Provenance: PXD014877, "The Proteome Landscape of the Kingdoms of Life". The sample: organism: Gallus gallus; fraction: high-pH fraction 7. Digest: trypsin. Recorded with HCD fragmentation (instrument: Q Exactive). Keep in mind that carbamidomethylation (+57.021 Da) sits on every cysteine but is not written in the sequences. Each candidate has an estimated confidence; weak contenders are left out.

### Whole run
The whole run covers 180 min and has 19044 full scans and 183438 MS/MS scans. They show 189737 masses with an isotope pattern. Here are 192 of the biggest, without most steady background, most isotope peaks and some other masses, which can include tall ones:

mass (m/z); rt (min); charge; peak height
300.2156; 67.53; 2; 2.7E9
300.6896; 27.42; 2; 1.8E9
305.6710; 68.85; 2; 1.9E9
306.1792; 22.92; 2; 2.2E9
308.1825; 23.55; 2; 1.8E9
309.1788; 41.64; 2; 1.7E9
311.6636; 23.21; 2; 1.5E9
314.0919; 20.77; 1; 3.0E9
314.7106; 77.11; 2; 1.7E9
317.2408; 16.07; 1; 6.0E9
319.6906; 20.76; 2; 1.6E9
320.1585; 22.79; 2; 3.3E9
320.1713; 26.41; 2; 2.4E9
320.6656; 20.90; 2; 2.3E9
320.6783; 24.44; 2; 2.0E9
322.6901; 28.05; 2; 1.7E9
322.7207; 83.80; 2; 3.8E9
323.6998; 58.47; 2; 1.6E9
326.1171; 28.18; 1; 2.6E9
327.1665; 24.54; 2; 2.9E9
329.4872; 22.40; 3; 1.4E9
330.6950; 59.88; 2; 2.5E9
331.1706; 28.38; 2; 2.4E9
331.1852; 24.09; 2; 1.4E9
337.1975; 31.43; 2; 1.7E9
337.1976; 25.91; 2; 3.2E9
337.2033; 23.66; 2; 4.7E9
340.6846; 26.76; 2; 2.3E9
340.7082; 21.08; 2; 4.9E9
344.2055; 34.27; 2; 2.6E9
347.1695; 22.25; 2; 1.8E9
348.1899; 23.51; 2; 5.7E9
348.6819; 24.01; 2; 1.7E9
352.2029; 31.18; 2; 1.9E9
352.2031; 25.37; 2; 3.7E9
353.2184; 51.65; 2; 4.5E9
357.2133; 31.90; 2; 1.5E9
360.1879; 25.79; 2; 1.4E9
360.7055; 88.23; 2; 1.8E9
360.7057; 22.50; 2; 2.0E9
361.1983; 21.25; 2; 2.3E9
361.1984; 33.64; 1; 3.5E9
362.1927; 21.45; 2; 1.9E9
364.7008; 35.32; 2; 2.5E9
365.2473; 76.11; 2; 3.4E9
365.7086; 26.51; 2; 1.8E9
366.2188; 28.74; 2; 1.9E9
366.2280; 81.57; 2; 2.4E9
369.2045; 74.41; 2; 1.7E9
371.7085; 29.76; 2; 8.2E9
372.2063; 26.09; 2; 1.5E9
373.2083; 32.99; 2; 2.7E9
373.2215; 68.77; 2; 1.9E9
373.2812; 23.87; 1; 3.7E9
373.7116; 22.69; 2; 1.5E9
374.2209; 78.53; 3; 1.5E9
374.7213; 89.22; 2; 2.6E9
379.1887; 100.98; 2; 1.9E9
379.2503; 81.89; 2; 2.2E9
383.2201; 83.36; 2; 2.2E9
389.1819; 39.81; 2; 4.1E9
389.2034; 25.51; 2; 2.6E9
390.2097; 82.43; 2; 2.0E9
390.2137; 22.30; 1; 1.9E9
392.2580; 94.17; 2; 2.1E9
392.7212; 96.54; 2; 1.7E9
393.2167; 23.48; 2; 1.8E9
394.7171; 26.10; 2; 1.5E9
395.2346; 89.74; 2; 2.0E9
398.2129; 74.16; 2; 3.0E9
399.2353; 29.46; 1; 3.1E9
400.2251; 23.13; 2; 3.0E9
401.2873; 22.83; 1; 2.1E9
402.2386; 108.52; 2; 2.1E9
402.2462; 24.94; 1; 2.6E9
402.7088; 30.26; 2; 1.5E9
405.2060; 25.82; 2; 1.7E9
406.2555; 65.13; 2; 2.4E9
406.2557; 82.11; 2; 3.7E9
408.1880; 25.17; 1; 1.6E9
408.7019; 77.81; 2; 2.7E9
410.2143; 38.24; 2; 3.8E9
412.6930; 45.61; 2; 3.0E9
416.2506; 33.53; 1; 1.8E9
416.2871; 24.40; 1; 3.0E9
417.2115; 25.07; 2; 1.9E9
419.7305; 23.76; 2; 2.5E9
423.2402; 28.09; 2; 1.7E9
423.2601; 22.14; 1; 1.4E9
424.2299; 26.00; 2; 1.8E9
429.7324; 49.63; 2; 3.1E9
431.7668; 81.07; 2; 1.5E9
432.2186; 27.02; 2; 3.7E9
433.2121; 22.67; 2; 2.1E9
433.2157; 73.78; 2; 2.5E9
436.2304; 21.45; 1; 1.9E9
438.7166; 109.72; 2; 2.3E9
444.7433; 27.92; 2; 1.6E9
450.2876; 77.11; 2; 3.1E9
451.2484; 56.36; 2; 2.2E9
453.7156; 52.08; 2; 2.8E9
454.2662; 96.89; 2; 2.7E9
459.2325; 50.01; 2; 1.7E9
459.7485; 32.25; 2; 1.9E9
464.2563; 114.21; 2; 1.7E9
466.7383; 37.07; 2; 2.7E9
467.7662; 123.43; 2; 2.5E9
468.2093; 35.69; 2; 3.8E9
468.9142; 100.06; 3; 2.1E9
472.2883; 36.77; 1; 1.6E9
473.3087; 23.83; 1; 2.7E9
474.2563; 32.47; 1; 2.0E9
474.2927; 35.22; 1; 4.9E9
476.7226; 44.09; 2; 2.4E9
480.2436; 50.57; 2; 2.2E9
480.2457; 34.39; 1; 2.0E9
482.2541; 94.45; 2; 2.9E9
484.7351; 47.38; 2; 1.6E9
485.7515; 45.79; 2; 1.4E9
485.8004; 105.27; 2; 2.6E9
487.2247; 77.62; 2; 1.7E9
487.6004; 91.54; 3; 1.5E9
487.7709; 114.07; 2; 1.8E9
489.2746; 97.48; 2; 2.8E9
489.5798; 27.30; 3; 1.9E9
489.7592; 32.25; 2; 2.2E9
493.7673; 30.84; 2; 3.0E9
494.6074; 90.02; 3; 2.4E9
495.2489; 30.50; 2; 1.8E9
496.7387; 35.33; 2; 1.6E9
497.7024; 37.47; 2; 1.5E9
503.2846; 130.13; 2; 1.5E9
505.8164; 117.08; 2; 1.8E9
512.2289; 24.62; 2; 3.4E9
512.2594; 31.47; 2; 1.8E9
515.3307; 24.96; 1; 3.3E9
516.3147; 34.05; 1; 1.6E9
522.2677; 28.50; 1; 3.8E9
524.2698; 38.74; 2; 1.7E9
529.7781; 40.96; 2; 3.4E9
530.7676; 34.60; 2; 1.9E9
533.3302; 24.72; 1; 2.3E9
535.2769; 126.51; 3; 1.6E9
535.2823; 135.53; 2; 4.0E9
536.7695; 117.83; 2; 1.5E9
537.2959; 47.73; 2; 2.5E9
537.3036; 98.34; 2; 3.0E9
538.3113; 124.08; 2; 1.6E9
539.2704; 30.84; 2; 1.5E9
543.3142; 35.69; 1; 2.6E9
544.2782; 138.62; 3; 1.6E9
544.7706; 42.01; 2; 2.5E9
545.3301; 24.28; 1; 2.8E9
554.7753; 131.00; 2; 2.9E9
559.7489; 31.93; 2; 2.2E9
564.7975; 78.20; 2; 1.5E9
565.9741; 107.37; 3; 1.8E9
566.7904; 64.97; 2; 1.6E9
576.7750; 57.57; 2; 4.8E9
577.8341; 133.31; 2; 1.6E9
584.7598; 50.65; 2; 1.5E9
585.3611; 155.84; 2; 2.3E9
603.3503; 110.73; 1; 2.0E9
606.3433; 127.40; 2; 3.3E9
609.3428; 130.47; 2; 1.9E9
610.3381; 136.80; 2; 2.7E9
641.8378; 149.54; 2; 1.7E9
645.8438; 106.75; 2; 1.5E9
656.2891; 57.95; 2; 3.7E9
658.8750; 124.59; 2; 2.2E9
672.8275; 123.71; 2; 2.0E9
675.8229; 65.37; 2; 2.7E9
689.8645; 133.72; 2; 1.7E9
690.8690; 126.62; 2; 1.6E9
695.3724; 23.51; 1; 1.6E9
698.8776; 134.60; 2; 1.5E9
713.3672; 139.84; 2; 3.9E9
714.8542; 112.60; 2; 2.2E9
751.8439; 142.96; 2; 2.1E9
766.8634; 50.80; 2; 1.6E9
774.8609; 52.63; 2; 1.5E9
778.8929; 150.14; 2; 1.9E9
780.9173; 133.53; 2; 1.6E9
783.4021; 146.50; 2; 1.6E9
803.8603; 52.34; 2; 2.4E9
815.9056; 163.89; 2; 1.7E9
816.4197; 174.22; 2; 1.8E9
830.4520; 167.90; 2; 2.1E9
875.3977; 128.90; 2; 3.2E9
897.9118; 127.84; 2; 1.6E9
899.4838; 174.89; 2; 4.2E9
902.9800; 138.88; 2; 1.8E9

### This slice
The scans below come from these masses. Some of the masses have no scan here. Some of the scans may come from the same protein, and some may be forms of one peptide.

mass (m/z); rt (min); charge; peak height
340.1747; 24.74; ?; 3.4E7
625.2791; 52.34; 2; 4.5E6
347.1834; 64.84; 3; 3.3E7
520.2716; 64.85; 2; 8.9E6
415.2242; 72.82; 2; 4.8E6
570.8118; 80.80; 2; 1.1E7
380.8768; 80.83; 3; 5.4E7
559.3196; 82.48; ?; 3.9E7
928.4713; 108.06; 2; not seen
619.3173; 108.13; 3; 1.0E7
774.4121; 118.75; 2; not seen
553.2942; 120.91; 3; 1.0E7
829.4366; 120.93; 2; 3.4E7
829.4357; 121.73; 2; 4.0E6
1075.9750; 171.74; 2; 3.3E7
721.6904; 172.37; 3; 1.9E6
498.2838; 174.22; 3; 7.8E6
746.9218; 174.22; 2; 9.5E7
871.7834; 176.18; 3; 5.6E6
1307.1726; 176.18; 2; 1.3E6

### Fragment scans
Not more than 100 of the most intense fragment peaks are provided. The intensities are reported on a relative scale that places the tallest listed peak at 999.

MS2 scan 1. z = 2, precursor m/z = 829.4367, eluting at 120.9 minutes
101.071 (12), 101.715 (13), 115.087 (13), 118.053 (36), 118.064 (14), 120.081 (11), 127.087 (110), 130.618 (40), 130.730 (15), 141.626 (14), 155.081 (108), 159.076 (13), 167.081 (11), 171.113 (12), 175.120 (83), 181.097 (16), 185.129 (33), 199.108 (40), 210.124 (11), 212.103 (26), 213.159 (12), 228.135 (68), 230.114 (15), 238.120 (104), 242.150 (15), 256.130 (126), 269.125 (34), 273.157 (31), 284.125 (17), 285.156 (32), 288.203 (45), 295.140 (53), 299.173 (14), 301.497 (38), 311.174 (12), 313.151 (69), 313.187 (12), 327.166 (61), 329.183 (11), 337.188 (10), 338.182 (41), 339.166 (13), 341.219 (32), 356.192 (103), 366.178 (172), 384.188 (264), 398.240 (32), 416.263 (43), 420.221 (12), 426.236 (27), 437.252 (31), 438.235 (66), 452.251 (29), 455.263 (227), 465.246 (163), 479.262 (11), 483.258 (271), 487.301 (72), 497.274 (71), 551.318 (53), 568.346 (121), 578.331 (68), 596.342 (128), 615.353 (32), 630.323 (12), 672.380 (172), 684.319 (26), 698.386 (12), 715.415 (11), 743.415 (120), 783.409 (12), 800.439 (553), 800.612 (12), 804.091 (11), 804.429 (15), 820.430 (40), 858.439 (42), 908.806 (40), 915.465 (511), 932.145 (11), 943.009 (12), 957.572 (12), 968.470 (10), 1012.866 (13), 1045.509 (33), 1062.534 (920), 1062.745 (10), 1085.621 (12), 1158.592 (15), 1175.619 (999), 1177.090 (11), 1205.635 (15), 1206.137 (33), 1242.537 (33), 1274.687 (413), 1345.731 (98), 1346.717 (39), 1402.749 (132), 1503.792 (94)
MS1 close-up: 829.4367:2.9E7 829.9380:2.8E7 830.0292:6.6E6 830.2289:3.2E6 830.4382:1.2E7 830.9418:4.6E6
Peak identities: [(175.120, "y1"), (288.203, "y2"), (416.263, "y3"), (487.301, "y4"), (615.353, "y5"), (672.380, "y6"), (800.439, "y8"), (1062.534, "y10"), (1175.619, "y11"), (1274.687, "y12"), (1345.731, "y13"), (1402.749, "y14"), (1503.792, "y15"), (155.081, "b2"), (256.130, "b3"), (313.151, "b4"), (384.188, "b5"), (483.258, "b6"), (596.342, "b7"), (743.415, "b8"), (858.439, "b9"), (915.465, "b10"), (783.409, "y8-NH3"), (1045.509, "y10-NH3"), (1158.592, "y11-NH3"), (238.120, "b3-H2O"), (295.140, "b4-H2O"), (366.178, "b5-H2O"), (465.246, "b6-H2O"), (578.331, "b7-H2O"), (127.087, "a2"), (228.135, "a3"), (285.156, "a4"), (356.192, "a5"), (455.263, "a6"), (568.346, "a7"), (715.415, "a8"), (820.430, "precursor-H2O^2"), (159.076, "TG internal"), (171.113, "AV internal"), (181.097, "PT-H2O internal"), (199.108, "PT internal"), (212.103, "TGA-H2O internal"), (213.159, "VL internal"), (230.114, "TGA internal"), (242.150, "QL internal"), (313.187, "AQL internal"), (327.166, "PTGA internal"), (329.183, "TGAV internal"), (341.219, "GAVL internal"), (426.236, "PTGAV internal"), (101.071, "Q immonium"), (120.081, "F immonium")]
Assignment: GPTGAVLFDGAGQAQLR, probability 0.99

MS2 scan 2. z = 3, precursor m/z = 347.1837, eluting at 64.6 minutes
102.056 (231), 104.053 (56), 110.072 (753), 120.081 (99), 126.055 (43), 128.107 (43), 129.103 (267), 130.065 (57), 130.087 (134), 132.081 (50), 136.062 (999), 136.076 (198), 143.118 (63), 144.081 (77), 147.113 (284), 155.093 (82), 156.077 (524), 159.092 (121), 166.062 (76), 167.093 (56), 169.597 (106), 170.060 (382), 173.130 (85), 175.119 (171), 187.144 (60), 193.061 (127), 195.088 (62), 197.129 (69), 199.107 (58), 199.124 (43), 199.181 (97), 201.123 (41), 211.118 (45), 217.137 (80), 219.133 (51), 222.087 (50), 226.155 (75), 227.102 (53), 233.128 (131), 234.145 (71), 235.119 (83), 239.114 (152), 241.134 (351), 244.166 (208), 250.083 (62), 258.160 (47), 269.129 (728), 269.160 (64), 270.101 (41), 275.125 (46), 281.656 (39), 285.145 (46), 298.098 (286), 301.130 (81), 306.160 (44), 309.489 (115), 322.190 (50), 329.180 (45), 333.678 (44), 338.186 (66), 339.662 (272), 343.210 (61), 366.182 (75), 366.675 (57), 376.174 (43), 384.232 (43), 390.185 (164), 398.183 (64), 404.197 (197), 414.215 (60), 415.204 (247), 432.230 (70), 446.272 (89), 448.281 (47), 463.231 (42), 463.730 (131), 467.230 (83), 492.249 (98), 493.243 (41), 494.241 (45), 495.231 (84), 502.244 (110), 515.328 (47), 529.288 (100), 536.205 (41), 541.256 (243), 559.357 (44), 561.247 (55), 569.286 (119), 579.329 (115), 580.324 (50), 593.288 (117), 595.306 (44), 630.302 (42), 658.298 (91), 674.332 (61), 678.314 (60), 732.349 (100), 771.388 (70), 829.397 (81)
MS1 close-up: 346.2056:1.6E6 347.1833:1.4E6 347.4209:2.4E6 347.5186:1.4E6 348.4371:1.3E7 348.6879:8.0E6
Peak identities: [(156.077, "y1"), (269.160, "y2"), (432.230, "y3"), (569.286, "y4"), (285.145, "y4^2"), (732.349, "y5"), (366.675, "y5^2"), (829.397, "y6"), (415.204, "y6^2"), (463.730, "y7^2"), (309.489, "y7^3"), (771.388, "b6"), (414.215, "y3-H2O"), (398.183, "PYH internal"), (561.247, "PYHY internal"), (658.298, "PPYHY internal"), (674.332, "PYHYI internal"), (110.072, "H immonium"), (136.076, "Y immonium")]
Assignment: IPPYHYIH, probability 0.99

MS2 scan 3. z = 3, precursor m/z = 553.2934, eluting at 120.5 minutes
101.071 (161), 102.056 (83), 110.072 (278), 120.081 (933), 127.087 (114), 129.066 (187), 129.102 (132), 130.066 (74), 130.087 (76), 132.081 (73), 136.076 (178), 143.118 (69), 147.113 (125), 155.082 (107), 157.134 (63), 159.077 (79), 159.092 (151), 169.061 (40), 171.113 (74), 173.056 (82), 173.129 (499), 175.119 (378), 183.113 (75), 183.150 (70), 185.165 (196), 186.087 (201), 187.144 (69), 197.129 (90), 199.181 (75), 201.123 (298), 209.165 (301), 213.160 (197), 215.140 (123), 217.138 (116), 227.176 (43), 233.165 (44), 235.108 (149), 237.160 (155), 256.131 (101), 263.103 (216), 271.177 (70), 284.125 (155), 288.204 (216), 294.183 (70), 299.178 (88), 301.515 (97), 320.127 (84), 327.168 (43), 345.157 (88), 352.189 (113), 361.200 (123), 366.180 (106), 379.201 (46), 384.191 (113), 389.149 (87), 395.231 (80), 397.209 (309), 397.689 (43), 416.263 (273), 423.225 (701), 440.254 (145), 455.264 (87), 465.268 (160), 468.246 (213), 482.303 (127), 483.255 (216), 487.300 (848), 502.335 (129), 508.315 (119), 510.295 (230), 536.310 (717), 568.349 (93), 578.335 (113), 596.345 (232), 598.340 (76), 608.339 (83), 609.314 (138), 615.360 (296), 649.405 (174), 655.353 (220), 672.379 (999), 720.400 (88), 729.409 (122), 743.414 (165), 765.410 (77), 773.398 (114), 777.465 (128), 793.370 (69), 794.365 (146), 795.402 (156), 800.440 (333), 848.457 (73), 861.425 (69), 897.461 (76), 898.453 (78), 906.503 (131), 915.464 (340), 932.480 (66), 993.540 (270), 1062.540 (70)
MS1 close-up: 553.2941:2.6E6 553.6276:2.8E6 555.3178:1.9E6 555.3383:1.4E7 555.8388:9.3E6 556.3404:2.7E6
The same neutral mass as scan 1, at another charge and at about the same time. The peaks in common include that scan's y1, y2, y3, y4, y5, y6, y8 and y10.
Peak identities: [(175.119, "y1"), (288.204, "y2"), (416.263, "y3"), (487.300, "y4"), (615.360, "y5"), (672.379, "y6"), (800.440, "y8"), (1062.540, "y10"), (155.082, "b2"), (256.131, "b3"), (384.191, "b5"), (483.255, "b6"), (596.345, "b7"), (743.414, "b8"), (915.464, "b10"), (271.177, "y2-NH3"), (598.340, "y5-NH3"), (655.353, "y6-NH3"), (898.453, "y9-NH3"), (366.180, "b5-H2O"), (578.335, "b7-H2O"), (897.461, "b10-H2O"), (127.087, "a2"), (455.264, "a6"), (568.349, "a7"), (186.087, "GAG internal"), (320.127, "FDG internal"), (327.168, "PTGA internal"), (101.071, "Q immonium"), (120.081, "F immonium")]
Assignment: GPTGAVLFDGAGQAQLR, probability 0.99

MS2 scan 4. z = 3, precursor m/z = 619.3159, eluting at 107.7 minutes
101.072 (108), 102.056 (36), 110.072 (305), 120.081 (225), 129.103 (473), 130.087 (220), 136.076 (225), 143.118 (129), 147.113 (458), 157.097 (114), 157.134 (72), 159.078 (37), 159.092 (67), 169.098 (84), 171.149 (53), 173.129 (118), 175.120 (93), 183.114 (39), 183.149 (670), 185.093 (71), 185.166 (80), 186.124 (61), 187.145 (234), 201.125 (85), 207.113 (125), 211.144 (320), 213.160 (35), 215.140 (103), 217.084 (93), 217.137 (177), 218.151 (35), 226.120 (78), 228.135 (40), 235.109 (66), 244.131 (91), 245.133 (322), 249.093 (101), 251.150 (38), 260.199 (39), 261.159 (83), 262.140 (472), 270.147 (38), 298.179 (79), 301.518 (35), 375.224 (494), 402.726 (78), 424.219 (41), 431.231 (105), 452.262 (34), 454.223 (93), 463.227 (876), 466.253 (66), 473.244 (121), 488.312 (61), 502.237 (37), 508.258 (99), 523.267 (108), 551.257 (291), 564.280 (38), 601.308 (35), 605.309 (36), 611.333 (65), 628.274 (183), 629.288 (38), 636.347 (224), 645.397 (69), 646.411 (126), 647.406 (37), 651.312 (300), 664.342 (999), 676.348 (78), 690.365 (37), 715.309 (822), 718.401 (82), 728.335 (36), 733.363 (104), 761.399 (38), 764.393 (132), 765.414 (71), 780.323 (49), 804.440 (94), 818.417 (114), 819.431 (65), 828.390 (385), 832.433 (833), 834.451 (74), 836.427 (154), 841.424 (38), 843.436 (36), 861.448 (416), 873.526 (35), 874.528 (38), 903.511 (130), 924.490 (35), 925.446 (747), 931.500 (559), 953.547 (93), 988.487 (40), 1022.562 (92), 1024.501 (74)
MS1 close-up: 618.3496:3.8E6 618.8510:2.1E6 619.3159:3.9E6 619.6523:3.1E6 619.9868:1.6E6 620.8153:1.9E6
Peak identities: [(147.113, "y1"), (261.159, "y2"), (424.219, "y3"), (628.274, "y5"), (715.309, "y6"), (828.390, "y7"), (925.446, "y8"), (463.227, "y8^2"), (157.097, "b2"), (551.257, "b5"), (664.342, "b6"), (761.399, "b7"), (832.433, "b8"), (931.500, "b9"), (466.253, "b9^2"), (130.087, "y1-NH3"), (244.131, "y2-NH3"), (564.280, "y5-CH4SO"), (651.312, "y6-CH4SO"), (764.393, "y7-CH4SO"), (861.448, "y8-CH4SO"), (431.231, "y8-CH4SO^2"), (454.223, "y8-H2O^2"), (841.424, "y15-H2O^2"), (129.103, "a2"), (636.347, "a6"), (804.440, "a8"), (903.511, "a9"), (169.098, "PA internal"), (173.129, "LS-CO internal"), (183.114, "LS-H2O internal"), (183.149, "LP-CO internal"), (201.125, "LS internal"), (211.144, "LP internal"), (228.135, "VQ internal"), (251.150, "HL internal"), (298.179, "PLS internal"), (502.237, "PLSGM[Oxidation] internal"), (101.072, "Q immonium"), (102.056, "E immonium"), (110.072, "H immonium"), (136.076, "Y immonium")]
Assignment: GVQEHLPAVPLSGM[Oxidation]YNK, probability 0.99

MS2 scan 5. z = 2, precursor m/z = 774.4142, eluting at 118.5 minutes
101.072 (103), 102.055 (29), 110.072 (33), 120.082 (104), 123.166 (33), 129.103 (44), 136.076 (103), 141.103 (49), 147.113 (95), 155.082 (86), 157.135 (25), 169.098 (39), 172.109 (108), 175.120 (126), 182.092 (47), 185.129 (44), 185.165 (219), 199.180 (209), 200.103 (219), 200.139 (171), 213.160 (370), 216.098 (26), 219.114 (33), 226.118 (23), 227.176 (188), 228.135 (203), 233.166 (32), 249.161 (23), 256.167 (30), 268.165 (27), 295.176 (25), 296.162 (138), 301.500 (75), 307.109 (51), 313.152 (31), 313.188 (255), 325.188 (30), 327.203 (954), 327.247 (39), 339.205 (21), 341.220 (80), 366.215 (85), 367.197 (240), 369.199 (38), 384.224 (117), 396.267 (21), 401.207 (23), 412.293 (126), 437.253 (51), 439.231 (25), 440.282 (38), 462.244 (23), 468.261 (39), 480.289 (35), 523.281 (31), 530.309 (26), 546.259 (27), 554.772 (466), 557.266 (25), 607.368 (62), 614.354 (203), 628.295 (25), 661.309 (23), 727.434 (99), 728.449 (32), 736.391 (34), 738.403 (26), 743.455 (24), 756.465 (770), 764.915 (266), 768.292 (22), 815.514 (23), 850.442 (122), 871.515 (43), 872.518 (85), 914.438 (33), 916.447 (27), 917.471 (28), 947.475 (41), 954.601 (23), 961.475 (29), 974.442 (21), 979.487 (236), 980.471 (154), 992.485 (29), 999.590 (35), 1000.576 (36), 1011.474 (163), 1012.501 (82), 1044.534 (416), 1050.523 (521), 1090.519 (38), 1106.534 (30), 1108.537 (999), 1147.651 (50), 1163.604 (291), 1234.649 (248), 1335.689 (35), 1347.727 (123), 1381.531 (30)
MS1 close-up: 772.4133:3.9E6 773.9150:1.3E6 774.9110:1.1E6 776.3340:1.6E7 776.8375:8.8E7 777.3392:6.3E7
Peak identities: [(175.120, "y1"), (437.253, "y3"), (736.391, "y6"), (850.442, "y7"), (979.487, "y8"), (1050.523, "y9"), (1163.604, "y10"), (1234.649, "y11"), (1347.727, "y12"), (200.103, "b2"), (313.188, "b3"), (384.224, "b4"), (961.475, "y8-H2O"), (182.092, "b2-H2O"), (295.176, "b3-H2O"), (296.162, "b3-NH3"), (366.215, "b4-H2O"), (367.197, "b4-NH3"), (480.289, "b5-NH3"), (980.471, "b10-NH3"), (101.072, "a1"), (172.109, "a2"), (764.915, "precursor-H2O^2"), (256.167, "ALA internal"), (102.055, "E immonium"), (136.076, "Y immonium")]
Assignment: QALALAENEGIYVR at M+1, probability 0.99

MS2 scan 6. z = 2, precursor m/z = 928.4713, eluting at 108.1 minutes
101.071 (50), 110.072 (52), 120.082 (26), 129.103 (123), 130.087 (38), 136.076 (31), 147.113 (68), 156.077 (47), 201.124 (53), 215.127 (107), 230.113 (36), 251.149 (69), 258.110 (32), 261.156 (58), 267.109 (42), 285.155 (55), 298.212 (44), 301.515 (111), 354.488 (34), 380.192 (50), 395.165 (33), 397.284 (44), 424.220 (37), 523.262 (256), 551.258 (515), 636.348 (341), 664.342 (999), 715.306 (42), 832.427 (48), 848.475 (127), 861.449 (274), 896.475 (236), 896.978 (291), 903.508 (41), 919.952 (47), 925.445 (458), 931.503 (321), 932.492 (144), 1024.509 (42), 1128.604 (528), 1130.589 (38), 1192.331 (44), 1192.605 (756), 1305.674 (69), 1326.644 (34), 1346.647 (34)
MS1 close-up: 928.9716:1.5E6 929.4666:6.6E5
Same neutral mass as scan 4, in a different charge state and at about the same time. The peaks in common include that scan's b6, b8, b9, y1, y2, y3, y6 and y8.
Peak identities: [(147.113, "y1"), (261.156, "y2"), (424.220, "y3"), (715.306, "y6"), (925.445, "y8"), (1024.509, "y9"), (1192.605, "y11"), (1305.674, "y12"), (285.155, "b3"), (551.258, "b5"), (664.342, "b6"), (832.427, "b8"), (931.503, "b9"), (130.087, "y1-NH3"), (861.449, "y8-CH4SO"), (1128.604, "y11-CH4SO"), (129.103, "a2"), (523.262, "a5"), (636.348, "a6"), (903.508, "a9"), (896.475, "precursor-CH4SO^2"), (919.952, "precursor-NH3^2"), (201.124, "LS internal"), (230.113, "QE-CO internal"), (251.149, "HL internal"), (258.110, "QE internal"), (267.109, "EH internal"), (380.192, "EHL internal"), (395.165, "QEH internal"), (101.071, "Q immonium"), (110.072, "H immonium"), (136.076, "Y immonium"), (896.978, "precursor-CH4SO^2 M+1")]
Assignment: GVQEHLPAVPLSGM[Oxidation]YNK, probability 0.99

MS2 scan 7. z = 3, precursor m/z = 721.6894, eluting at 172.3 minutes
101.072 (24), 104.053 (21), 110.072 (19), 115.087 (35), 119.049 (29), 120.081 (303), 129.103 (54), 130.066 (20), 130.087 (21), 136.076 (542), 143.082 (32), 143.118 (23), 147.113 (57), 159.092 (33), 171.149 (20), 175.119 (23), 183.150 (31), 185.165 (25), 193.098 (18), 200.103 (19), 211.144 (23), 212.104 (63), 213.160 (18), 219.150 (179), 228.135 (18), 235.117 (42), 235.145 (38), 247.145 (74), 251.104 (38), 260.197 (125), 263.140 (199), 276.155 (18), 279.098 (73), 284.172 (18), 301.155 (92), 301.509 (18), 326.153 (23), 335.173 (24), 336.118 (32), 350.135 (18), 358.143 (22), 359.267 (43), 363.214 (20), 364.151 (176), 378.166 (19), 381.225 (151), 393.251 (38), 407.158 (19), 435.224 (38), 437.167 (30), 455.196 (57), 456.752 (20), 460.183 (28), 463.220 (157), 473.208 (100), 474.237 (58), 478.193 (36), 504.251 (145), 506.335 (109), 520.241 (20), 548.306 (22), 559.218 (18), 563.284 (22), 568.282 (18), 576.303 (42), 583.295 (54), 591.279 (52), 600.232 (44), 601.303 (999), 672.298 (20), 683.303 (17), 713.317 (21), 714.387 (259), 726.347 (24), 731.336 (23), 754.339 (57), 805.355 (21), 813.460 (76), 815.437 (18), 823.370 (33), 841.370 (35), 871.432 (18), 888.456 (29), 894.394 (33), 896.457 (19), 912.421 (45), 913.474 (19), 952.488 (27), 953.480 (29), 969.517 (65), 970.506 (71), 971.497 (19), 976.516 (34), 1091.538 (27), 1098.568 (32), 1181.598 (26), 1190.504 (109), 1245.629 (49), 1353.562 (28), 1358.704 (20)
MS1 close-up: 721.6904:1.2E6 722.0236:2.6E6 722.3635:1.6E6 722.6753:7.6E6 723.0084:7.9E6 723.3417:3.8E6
Peak identities: [(147.113, "y1"), (284.172, "y2"), (381.225, "y3"), (815.437, "y7"), (456.752, "y8^2"), (969.517, "y9"), (1098.568, "y10"), (1245.629, "y11"), (1358.704, "y12"), (247.145, "b2"), (805.355, "b7"), (129.103, "y1-H2O"), (130.087, "y1-NH3"), (363.214, "y3-H2O"), (952.488, "y9-NH3"), (219.150, "a2"), (212.104, "GPG internal"), (228.135, "VAG internal"), (435.224, "GTYI internal"), (110.072, "H immonium"), (120.081, "F immonium"), (136.076, "Y immonium"), (159.092, "W immonium")]
Assignment: FVAGDEWLFEGPGTYIPHK, probability 0.99

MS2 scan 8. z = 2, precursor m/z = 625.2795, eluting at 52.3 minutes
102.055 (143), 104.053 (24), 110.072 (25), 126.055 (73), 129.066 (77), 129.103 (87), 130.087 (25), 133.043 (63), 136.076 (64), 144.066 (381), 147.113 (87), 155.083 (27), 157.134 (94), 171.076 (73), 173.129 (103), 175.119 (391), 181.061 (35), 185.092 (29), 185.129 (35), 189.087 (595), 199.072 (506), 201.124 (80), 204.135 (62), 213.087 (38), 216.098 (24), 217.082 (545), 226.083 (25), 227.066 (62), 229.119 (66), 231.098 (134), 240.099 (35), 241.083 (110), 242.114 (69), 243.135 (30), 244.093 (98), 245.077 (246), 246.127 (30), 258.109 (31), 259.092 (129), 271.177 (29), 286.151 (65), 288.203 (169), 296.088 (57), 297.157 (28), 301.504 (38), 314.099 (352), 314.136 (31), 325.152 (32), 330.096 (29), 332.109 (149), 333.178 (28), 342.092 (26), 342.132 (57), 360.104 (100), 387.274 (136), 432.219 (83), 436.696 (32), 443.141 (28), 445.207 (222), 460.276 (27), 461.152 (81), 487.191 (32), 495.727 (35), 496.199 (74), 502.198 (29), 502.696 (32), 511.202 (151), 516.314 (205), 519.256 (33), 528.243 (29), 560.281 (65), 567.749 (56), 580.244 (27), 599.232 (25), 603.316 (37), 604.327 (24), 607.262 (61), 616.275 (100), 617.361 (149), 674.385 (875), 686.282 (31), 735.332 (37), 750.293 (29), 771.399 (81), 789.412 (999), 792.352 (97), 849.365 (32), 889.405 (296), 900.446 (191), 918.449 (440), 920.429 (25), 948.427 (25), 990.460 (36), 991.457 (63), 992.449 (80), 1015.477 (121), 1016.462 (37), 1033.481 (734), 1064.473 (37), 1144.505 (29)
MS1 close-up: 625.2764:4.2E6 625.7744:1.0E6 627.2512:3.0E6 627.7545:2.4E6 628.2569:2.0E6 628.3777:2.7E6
Peak identities: [(175.119, "y1"), (288.203, "y2"), (387.274, "y3"), (516.314, "y4"), (617.361, "y5"), (674.385, "y6"), (789.412, "y7"), (918.449, "y8"), (1033.481, "y9"), (217.082, "b2"), (332.109, "b3"), (461.152, "b4"), (271.177, "y2-NH3"), (771.399, "y7-H2O"), (900.446, "y8-H2O"), (1015.477, "y9-H2O"), (1016.462, "y9-NH3"), (199.072, "b2-H2O"), (314.099, "b3-H2O"), (443.141, "b4-H2O"), (189.087, "a2"), (616.275, "precursor-H2O^2"), (201.124, "EV-CO internal"), (213.087, "TE-H2O internal"), (227.066, "DE-H2O internal"), (229.119, "EV internal"), (231.098, "TE internal"), (245.077, "DE internal"), (342.092, "DED-H2O internal"), (360.104, "DED internal"), (102.055, "E immonium")]
Assignment: DTDEDGTEVIR, probability 0.99

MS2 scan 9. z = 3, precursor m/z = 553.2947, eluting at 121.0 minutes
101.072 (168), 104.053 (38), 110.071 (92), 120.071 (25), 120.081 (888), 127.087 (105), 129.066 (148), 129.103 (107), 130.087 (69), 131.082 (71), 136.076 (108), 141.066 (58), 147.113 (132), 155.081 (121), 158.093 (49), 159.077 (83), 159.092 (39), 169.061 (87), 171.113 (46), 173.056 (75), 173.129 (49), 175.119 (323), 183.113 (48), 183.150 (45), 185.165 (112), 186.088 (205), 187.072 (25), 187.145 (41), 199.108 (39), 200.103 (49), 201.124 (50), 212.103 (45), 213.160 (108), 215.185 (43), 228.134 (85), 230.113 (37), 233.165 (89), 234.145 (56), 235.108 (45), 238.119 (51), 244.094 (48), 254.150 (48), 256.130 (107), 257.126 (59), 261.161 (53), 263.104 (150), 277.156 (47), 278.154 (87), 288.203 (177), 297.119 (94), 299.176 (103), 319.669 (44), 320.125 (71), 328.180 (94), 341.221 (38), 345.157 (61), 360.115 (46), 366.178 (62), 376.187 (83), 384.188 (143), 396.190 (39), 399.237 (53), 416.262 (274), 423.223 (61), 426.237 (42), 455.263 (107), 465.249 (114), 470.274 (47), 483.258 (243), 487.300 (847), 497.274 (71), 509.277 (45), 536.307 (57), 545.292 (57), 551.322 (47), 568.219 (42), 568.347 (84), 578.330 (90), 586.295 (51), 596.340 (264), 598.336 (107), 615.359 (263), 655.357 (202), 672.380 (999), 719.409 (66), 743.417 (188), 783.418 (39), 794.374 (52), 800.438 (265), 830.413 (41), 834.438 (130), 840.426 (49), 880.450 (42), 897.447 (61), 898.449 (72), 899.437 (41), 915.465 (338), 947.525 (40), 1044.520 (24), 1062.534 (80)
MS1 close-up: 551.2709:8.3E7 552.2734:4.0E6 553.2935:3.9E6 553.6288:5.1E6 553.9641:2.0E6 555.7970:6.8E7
Same neutral mass as scan 1, in a different charge state and at about the same time. The peaks in common include scan 1's y1, y2, y3, y4, y5, y6, y8 and y10.
Peak identities: [(175.119, "y1"), (288.203, "y2"), (416.262, "y3"), (487.300, "y4"), (615.359, "y5"), (672.380, "y6"), (800.438, "y8"), (1062.534, "y10"), (155.081, "b2"), (256.130, "b3"), (384.188, "b5"), (483.258, "b6"), (596.340, "b7"), (743.417, "b8"), (915.465, "b10"), (158.093, "y1-NH3"), (399.237, "y3-NH3"), (470.274, "y4-NH3"), (598.336, "y5-NH3"), (655.357, "y6-NH3"), (328.180, "y6-NH3^2"), (783.418, "y8-NH3"), (1044.520, "y10-H2O"), (238.119, "b3-H2O"), (366.178, "b5-H2O"), (465.249, "b6-H2O"), (578.330, "b7-H2O"), (840.426, "b9-H2O"), (897.447, "b10-H2O"), (127.087, "a2"), (228.134, "a3"), (455.263, "a6"), (568.347, "a7"), (129.066, "GA internal"), (131.082, "TG-CO internal"), (141.066, "TG-H2O internal"), (159.077, "TG internal"), (171.113, "AV internal"), (173.056, "DG internal"), (185.165, "VL-CO internal"), (186.088, "GQ internal"), (199.108, "PT internal"), (200.103, "QA internal"), (212.103, "TGA-H2O internal"), (213.160, "VL internal"), (230.113, "TGA internal"), (233.165, "LF-CO internal"), (235.108, "FD-CO internal"), (244.094, "DGA internal"), (257.126, "AGQ internal"), (261.161, "LF internal"), (263.104, "FD internal"), (320.125, "FDG internal"), (341.221, "GAVL internal"), (376.187, "LFD internal"), (426.237, "PTGAV internal"), (101.072, "Q immonium"), (120.081, "F immonium")]
Assignment: GPTGAVLFDGAGQAQLR, probability 0.99

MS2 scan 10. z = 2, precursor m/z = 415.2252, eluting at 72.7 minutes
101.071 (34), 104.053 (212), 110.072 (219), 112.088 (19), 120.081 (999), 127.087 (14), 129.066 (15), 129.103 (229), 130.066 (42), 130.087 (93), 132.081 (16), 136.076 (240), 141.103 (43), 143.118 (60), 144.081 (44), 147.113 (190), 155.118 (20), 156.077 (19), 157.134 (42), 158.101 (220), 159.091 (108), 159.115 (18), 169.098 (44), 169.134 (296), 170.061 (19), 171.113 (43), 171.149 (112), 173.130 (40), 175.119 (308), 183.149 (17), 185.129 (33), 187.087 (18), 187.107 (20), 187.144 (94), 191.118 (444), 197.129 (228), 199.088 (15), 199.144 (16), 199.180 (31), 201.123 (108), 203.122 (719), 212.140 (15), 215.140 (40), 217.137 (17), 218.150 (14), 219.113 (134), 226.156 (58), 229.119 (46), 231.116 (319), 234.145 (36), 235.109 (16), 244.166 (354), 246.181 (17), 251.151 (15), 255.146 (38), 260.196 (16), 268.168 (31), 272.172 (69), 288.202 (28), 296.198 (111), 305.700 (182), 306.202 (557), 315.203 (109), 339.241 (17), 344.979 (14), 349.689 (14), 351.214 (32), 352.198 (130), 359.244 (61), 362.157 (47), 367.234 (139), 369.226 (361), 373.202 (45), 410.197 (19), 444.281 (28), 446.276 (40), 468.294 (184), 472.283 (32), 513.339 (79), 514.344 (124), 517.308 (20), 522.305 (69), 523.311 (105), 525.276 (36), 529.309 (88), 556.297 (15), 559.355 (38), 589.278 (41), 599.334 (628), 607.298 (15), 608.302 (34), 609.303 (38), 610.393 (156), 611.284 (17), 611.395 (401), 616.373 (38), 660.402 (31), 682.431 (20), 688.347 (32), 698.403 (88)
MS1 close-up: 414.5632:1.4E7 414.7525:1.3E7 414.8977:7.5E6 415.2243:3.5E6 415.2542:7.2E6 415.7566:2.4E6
Peak identities: [(175.119, "y1"), (272.172, "y2"), (369.226, "y3"), (468.294, "y4"), (599.334, "y5"), (698.403, "y6"), (231.116, "b2"), (362.157, "b3"), (255.146, "y2-NH3"), (351.214, "y3-H2O"), (352.198, "y3-NH3"), (203.122, "a2"), (104.053, "M immonium"), (112.088, "R-NH3 immonium")]
Assignment: MVMVPPR, probability 0.99

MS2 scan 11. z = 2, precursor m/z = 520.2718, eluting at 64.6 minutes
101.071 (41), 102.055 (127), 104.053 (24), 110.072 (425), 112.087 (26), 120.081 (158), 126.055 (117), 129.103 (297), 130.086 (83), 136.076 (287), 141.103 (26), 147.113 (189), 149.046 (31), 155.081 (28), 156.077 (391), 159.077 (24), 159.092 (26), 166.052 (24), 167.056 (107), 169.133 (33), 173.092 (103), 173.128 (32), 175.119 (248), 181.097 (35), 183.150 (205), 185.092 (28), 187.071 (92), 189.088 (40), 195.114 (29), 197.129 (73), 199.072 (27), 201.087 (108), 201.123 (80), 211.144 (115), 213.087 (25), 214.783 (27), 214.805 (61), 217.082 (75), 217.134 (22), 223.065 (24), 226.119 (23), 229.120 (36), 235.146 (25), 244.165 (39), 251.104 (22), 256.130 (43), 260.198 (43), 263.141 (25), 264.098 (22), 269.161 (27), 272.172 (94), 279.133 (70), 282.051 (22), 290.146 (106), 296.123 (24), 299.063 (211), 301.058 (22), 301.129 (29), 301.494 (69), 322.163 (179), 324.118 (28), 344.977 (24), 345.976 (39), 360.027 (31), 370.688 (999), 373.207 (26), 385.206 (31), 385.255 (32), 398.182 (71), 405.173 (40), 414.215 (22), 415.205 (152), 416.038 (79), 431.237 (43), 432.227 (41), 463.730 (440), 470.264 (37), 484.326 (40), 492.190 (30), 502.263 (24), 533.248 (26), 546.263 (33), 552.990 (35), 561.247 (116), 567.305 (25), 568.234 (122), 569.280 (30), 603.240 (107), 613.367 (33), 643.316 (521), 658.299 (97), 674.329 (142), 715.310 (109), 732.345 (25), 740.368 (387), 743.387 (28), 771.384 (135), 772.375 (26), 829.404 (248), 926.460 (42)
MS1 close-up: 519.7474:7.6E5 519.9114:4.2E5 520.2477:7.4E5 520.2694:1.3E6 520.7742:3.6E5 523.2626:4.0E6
Same neutral mass as scan 2, at another charge and at about the same time. Shared peaks include scan 2's y1, y2, y3, y4, y5, y6, y6^2 and y7^2.
Peak identities: [(156.077, "y1"), (269.161, "y2"), (432.227, "y3"), (569.280, "y4"), (732.345, "y5"), (829.404, "y6"), (415.205, "y6^2"), (926.460, "y7"), (463.730, "y7^2"), (211.144, "b2"), (771.384, "b6"), (414.215, "y3-H2O"), (183.150, "a2"), (743.387, "a6"), (398.182, "PYH internal"), (561.247, "PYHY internal"), (658.299, "PPYHY internal"), (674.329, "PYHYI internal"), (110.072, "H immonium"), (136.076, "Y immonium")]
Assignment: IPPYHYIH, probability 0.99

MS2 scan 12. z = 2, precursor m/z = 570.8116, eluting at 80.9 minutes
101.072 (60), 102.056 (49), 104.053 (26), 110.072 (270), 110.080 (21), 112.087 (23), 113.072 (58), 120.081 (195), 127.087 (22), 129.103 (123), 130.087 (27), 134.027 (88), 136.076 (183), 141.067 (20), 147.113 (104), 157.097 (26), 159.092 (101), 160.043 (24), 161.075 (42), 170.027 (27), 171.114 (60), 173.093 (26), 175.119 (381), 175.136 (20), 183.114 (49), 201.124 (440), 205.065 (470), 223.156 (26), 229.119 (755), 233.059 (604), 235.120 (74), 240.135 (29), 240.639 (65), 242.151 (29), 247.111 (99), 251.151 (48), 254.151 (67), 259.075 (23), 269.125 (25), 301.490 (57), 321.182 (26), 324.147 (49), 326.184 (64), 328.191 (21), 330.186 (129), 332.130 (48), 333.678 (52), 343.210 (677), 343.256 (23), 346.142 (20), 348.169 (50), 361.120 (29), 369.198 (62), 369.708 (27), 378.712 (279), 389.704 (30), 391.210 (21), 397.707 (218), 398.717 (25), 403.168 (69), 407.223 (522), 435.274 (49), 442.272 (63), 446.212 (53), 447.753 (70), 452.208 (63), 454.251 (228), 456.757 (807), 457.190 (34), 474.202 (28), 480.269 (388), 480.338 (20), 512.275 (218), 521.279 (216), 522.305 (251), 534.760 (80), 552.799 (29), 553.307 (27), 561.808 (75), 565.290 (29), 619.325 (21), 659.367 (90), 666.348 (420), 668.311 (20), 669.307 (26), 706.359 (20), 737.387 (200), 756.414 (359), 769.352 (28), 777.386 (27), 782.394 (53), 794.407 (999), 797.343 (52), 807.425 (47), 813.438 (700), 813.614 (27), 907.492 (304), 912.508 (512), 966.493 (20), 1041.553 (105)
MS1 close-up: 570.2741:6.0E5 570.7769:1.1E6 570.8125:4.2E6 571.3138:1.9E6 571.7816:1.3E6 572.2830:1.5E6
Peak identities: [(175.119, "y1"), (435.274, "y3"), (522.305, "y4"), (659.367, "y5"), (330.186, "y5^2"), (756.414, "y6"), (378.712, "y6^2"), (813.438, "y7"), (407.223, "y7^2"), (912.508, "y8"), (456.757, "y8^2"), (1041.553, "y9"), (521.279, "y9^2"), (229.119, "b2"), (328.191, "b3"), (619.325, "b6"), (706.359, "b7"), (321.182, "y5-H2O^2"), (369.708, "y6-H2O^2"), (447.753, "y8-H2O^2"), (512.275, "y9-H2O^2"), (201.124, "a2"), (561.808, "precursor-H2O^2"), (129.103, "VG-CO internal"), (157.097, "VG internal"), (235.120, "PH internal"), (254.151, "VGP internal"), (391.210, "VGPH internal"), (102.056, "E immonium"), (110.072, "H immonium"), (112.087, "R-NH3 immonium"), (120.081, "F immonium")]
Assignment: VEVGPHSFIR, probability 0.99

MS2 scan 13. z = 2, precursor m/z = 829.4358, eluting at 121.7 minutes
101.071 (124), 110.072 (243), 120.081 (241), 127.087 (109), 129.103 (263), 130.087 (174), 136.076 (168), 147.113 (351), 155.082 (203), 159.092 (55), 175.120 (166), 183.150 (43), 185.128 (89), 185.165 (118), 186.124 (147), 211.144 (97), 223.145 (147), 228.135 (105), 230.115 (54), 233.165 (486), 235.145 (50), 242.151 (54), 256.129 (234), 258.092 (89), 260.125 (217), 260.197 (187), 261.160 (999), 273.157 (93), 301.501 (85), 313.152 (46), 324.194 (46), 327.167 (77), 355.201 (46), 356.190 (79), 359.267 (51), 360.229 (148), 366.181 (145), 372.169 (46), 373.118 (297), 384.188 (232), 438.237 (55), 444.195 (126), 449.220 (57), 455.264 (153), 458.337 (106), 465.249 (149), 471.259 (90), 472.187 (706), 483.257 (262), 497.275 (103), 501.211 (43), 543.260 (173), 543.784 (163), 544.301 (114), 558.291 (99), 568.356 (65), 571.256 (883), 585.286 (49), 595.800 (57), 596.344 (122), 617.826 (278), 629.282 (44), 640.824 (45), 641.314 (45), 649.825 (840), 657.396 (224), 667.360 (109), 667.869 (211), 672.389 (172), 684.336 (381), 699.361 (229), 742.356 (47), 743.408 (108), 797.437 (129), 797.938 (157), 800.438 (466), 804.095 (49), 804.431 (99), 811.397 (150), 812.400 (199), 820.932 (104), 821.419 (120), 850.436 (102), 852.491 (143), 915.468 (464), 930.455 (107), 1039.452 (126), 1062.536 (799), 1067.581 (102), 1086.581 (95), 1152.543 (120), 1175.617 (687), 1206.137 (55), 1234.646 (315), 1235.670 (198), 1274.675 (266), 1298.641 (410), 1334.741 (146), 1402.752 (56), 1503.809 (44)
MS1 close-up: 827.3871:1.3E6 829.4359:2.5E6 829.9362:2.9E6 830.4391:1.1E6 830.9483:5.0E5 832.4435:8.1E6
Same neutral mass as scan 3, in a different charge state. Recurring here: that scan's b6, b7, b8, b10, y1, y6, y8 and y10.
Peak identities: [(175.120, "y1"), (672.389, "y6"), (800.438, "y8"), (1062.536, "y10"), (1175.617, "y11"), (1274.675, "y12"), (1402.752, "y14"), (1503.809, "y15"), (155.082, "b2"), (256.129, "b3"), (313.152, "b4"), (384.188, "b5"), (483.257, "b6"), (596.344, "b7"), (743.408, "b8"), (915.468, "b10"), (366.181, "b5-H2O"), (465.249, "b6-H2O"), (127.087, "a2"), (228.135, "a3"), (455.264, "a6"), (820.932, "precursor-NH3^2"), (230.115, "TGA internal"), (327.167, "PTGA internal"), (360.229, "VLF internal"), (101.071, "Q immonium"), (120.081, "F immonium")]
Assignment: GPTGAVLFDGAGQAQLR, probability 0.99

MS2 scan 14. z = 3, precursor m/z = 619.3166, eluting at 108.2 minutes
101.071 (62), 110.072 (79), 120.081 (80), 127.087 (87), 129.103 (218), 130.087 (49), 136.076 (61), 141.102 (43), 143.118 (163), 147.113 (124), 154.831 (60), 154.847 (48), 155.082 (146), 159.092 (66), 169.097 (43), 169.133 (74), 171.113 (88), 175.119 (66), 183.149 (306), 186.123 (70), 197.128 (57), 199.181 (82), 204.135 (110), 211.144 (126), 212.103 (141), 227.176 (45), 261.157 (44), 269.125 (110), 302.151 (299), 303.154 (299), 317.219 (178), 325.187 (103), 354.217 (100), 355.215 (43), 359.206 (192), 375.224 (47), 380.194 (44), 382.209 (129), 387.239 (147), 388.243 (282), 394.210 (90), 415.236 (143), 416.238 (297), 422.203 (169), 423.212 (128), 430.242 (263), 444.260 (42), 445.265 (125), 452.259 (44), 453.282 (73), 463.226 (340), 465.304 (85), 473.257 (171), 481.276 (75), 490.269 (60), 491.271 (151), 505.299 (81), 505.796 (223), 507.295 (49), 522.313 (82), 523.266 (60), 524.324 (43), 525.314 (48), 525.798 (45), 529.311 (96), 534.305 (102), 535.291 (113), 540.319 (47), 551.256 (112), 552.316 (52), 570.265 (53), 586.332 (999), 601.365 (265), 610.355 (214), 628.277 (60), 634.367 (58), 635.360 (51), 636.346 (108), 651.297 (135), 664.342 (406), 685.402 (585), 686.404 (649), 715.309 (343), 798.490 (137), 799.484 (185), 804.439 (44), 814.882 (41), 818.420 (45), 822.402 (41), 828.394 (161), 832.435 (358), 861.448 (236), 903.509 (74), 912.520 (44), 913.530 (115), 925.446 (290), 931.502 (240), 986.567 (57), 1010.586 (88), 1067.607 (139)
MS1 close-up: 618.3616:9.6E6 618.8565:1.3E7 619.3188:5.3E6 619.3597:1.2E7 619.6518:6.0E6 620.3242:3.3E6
Same neutral mass as scan 6, at another charge and at about the same time. Shared peaks include scan 6's b5, b6, b8, b9, y1, y2, y6 and y8.
Peak identities: [(147.113, "y1"), (261.157, "y2"), (628.277, "y5"), (715.309, "y6"), (828.394, "y7"), (925.446, "y8"), (463.226, "y8^2"), (551.256, "b5"), (664.342, "b6"), (832.435, "b8"), (931.502, "b9"), (130.087, "y1-NH3"), (861.448, "y8-CH4SO"), (129.103, "a2"), (523.266, "a5"), (636.346, "a6"), (804.439, "a8"), (903.509, "a9"), (380.194, "EHL internal"), (101.071, "Q immonium"), (110.072, "H immonium"), (136.076, "Y immonium")]
Assignment: GVQEHLPAVPLSGM[Oxidation]YNK, probability 0.99

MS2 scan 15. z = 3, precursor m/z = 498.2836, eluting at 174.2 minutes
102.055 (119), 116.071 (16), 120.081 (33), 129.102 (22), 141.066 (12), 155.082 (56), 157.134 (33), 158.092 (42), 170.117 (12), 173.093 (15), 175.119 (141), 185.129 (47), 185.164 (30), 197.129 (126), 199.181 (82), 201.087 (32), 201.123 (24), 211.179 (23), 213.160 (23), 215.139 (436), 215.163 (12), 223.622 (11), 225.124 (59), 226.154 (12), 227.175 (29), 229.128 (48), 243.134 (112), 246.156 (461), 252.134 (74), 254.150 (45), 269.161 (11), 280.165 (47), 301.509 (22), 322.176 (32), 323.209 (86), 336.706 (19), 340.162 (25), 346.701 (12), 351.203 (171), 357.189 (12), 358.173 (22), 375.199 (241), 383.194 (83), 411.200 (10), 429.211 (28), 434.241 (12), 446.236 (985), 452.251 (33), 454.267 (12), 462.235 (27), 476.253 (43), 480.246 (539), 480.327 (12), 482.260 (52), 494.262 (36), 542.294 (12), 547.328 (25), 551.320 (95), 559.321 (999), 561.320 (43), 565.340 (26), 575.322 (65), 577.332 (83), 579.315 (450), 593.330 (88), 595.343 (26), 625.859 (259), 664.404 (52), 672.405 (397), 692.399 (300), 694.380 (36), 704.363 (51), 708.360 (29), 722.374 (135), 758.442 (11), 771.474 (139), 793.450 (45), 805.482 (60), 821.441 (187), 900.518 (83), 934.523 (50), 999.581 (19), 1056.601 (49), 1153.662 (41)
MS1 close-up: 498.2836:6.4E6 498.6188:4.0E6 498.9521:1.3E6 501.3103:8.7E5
Peak identities: [(175.119, "y1"), (246.156, "y2"), (375.199, "y3"), (446.236, "y4"), (223.622, "y4^2"), (559.321, "y5"), (280.165, "y5^2"), (672.405, "y6"), (336.706, "y6^2"), (771.474, "y7"), (900.518, "y8"), (999.581, "y9"), (1056.601, "y10"), (1153.662, "y11"), (577.332, "y11^2"), (625.859, "y12^2"), (243.134, "b2"), (494.262, "b5"), (593.330, "b6"), (722.374, "b7"), (821.441, "b8"), (934.523, "b9"), (158.092, "y1-NH3"), (229.128, "y2-NH3"), (357.189, "y3-H2O"), (358.173, "y3-NH3"), (429.211, "y4-NH3"), (542.294, "y5-NH3"), (225.124, "b2-H2O"), (322.176, "b3-H2O"), (476.253, "b5-H2O"), (575.322, "b6-H2O"), (704.363, "b7-H2O"), (102.055, "a1"), (215.139, "a2"), (694.380, "a7"), (793.450, "a8"), (155.082, "PG internal"), (157.134, "LA-CO internal"), (173.093, "AE-CO internal"), (185.129, "LA internal"), (185.164, "VL-CO internal"), (199.181, "LL-CO internal"), (201.087, "AE internal"), (213.160, "VL internal"), (227.175, "LL internal"), (252.134, "PPG internal"), (254.150, "PGV internal"), (351.203, "PPGV internal"), (383.194, "PGVE internal"), (480.246, "PPGVE internal"), (482.260, "PGVEV internal"), (579.315, "PPGVEV internal"), (595.343, "PGVEVL internal")]
Assignment: ELPPGVEVLLAEAR, probability 0.99

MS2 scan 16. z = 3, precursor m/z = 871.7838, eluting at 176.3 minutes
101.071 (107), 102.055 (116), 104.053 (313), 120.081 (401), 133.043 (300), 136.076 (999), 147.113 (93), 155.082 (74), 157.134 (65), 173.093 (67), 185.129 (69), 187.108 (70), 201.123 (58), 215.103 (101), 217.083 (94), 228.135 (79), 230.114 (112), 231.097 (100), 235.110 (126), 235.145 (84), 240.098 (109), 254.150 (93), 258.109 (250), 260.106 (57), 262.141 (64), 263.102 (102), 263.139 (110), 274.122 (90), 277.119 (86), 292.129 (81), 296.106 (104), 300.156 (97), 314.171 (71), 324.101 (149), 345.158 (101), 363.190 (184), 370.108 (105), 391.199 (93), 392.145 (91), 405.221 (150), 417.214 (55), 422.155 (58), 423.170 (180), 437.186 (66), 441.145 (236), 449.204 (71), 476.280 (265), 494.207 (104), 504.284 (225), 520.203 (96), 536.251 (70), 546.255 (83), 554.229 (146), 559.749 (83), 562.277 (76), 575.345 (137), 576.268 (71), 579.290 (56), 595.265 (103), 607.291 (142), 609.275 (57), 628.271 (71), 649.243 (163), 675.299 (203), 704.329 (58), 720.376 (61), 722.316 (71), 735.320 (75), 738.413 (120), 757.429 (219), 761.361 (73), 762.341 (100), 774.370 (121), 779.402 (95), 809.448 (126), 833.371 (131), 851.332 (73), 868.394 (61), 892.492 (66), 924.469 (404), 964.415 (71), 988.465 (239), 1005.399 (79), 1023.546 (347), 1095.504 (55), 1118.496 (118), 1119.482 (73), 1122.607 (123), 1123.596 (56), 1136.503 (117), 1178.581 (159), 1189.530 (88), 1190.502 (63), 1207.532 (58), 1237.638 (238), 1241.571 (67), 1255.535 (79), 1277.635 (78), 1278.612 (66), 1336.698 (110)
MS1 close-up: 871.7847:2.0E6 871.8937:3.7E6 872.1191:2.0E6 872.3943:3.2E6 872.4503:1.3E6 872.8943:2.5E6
Peak identities: [(147.113, "y1"), (262.141, "y2"), (363.190, "y3"), (476.280, "y4"), (575.345, "y5"), (738.413, "y6"), (809.448, "y7"), (405.221, "y7^2"), (924.469, "y8"), (1023.546, "y9"), (1122.607, "y10"), (1237.638, "y11"), (1336.698, "y12"), (228.135, "b3"), (391.199, "b4"), (504.284, "b5"), (757.429, "b8"), (1178.581, "b11"), (1277.635, "b12"), (173.093, "y3-H2O^2"), (254.150, "PGV internal"), (292.129, "GAY internal"), (314.171, "VVD internal"), (417.214, "PGVY internal"), (422.155, "YEE internal"), (449.204, "GVYE internal"), (546.255, "PGVYE internal"), (675.299, "PGVYEE internal"), (102.055, "E immonium"), (136.076, "Y immonium")]
Assignment: VGAYLPGVYEEVVDVVDAYVLTDK, probability 0.99

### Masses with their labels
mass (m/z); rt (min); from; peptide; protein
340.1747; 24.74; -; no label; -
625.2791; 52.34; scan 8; DTDEDGTEVIR; MVP
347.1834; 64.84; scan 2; IPPYHYIH; MVP
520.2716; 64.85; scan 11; IPPYHYIH; MVP
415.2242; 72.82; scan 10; MVMVPPR; MVP
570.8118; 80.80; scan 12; VEVGPHSFIR; MVP
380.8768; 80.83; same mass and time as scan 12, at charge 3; VEVGPHSFIR; MVP
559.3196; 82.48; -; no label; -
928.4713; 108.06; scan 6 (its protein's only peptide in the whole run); GVQEHLPAVPLSGM[Oxidation]YNK; UBFD1 (rests on one peptide)
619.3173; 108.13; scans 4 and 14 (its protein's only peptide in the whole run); GVQEHLPAVPLSGM[Oxidation]YNK; UBFD1 (rests on one peptide)
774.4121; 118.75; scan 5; QALALAENEGIYVR at M+1; MVP
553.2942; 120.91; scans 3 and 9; GPTGAVLFDGAGQAQLR; MVP
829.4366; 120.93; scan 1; GPTGAVLFDGAGQAQLR; MVP
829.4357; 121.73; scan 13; GPTGAVLFDGAGQAQLR; MVP
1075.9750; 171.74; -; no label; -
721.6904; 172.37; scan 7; FVAGDEWLFEGPGTYIPHK; MVP
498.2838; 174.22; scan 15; ELPPGVEVLLAEAR; MVP
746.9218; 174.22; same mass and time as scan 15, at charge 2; ELPPGVEVLLAEAR; MVP
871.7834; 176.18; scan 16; VGAYLPGVYEEVVDVVDAYVLTDK; MVP
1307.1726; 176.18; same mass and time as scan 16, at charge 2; VGAYLPGVYEEVVDVVDAYVLTDK; MVP

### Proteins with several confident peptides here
- Scans 1, 2, 3, 5, 7, 8, 9, 10, 11, 12, 13, 15 and 16: 9 peptides of Major vault protein (MVP, Q5ZMI4). These scans cover residues 8-15, 26-35, 48-54, 66-82, 135-153, 199-222, 340-350, 377-390 and 417-430 of its 849 residues.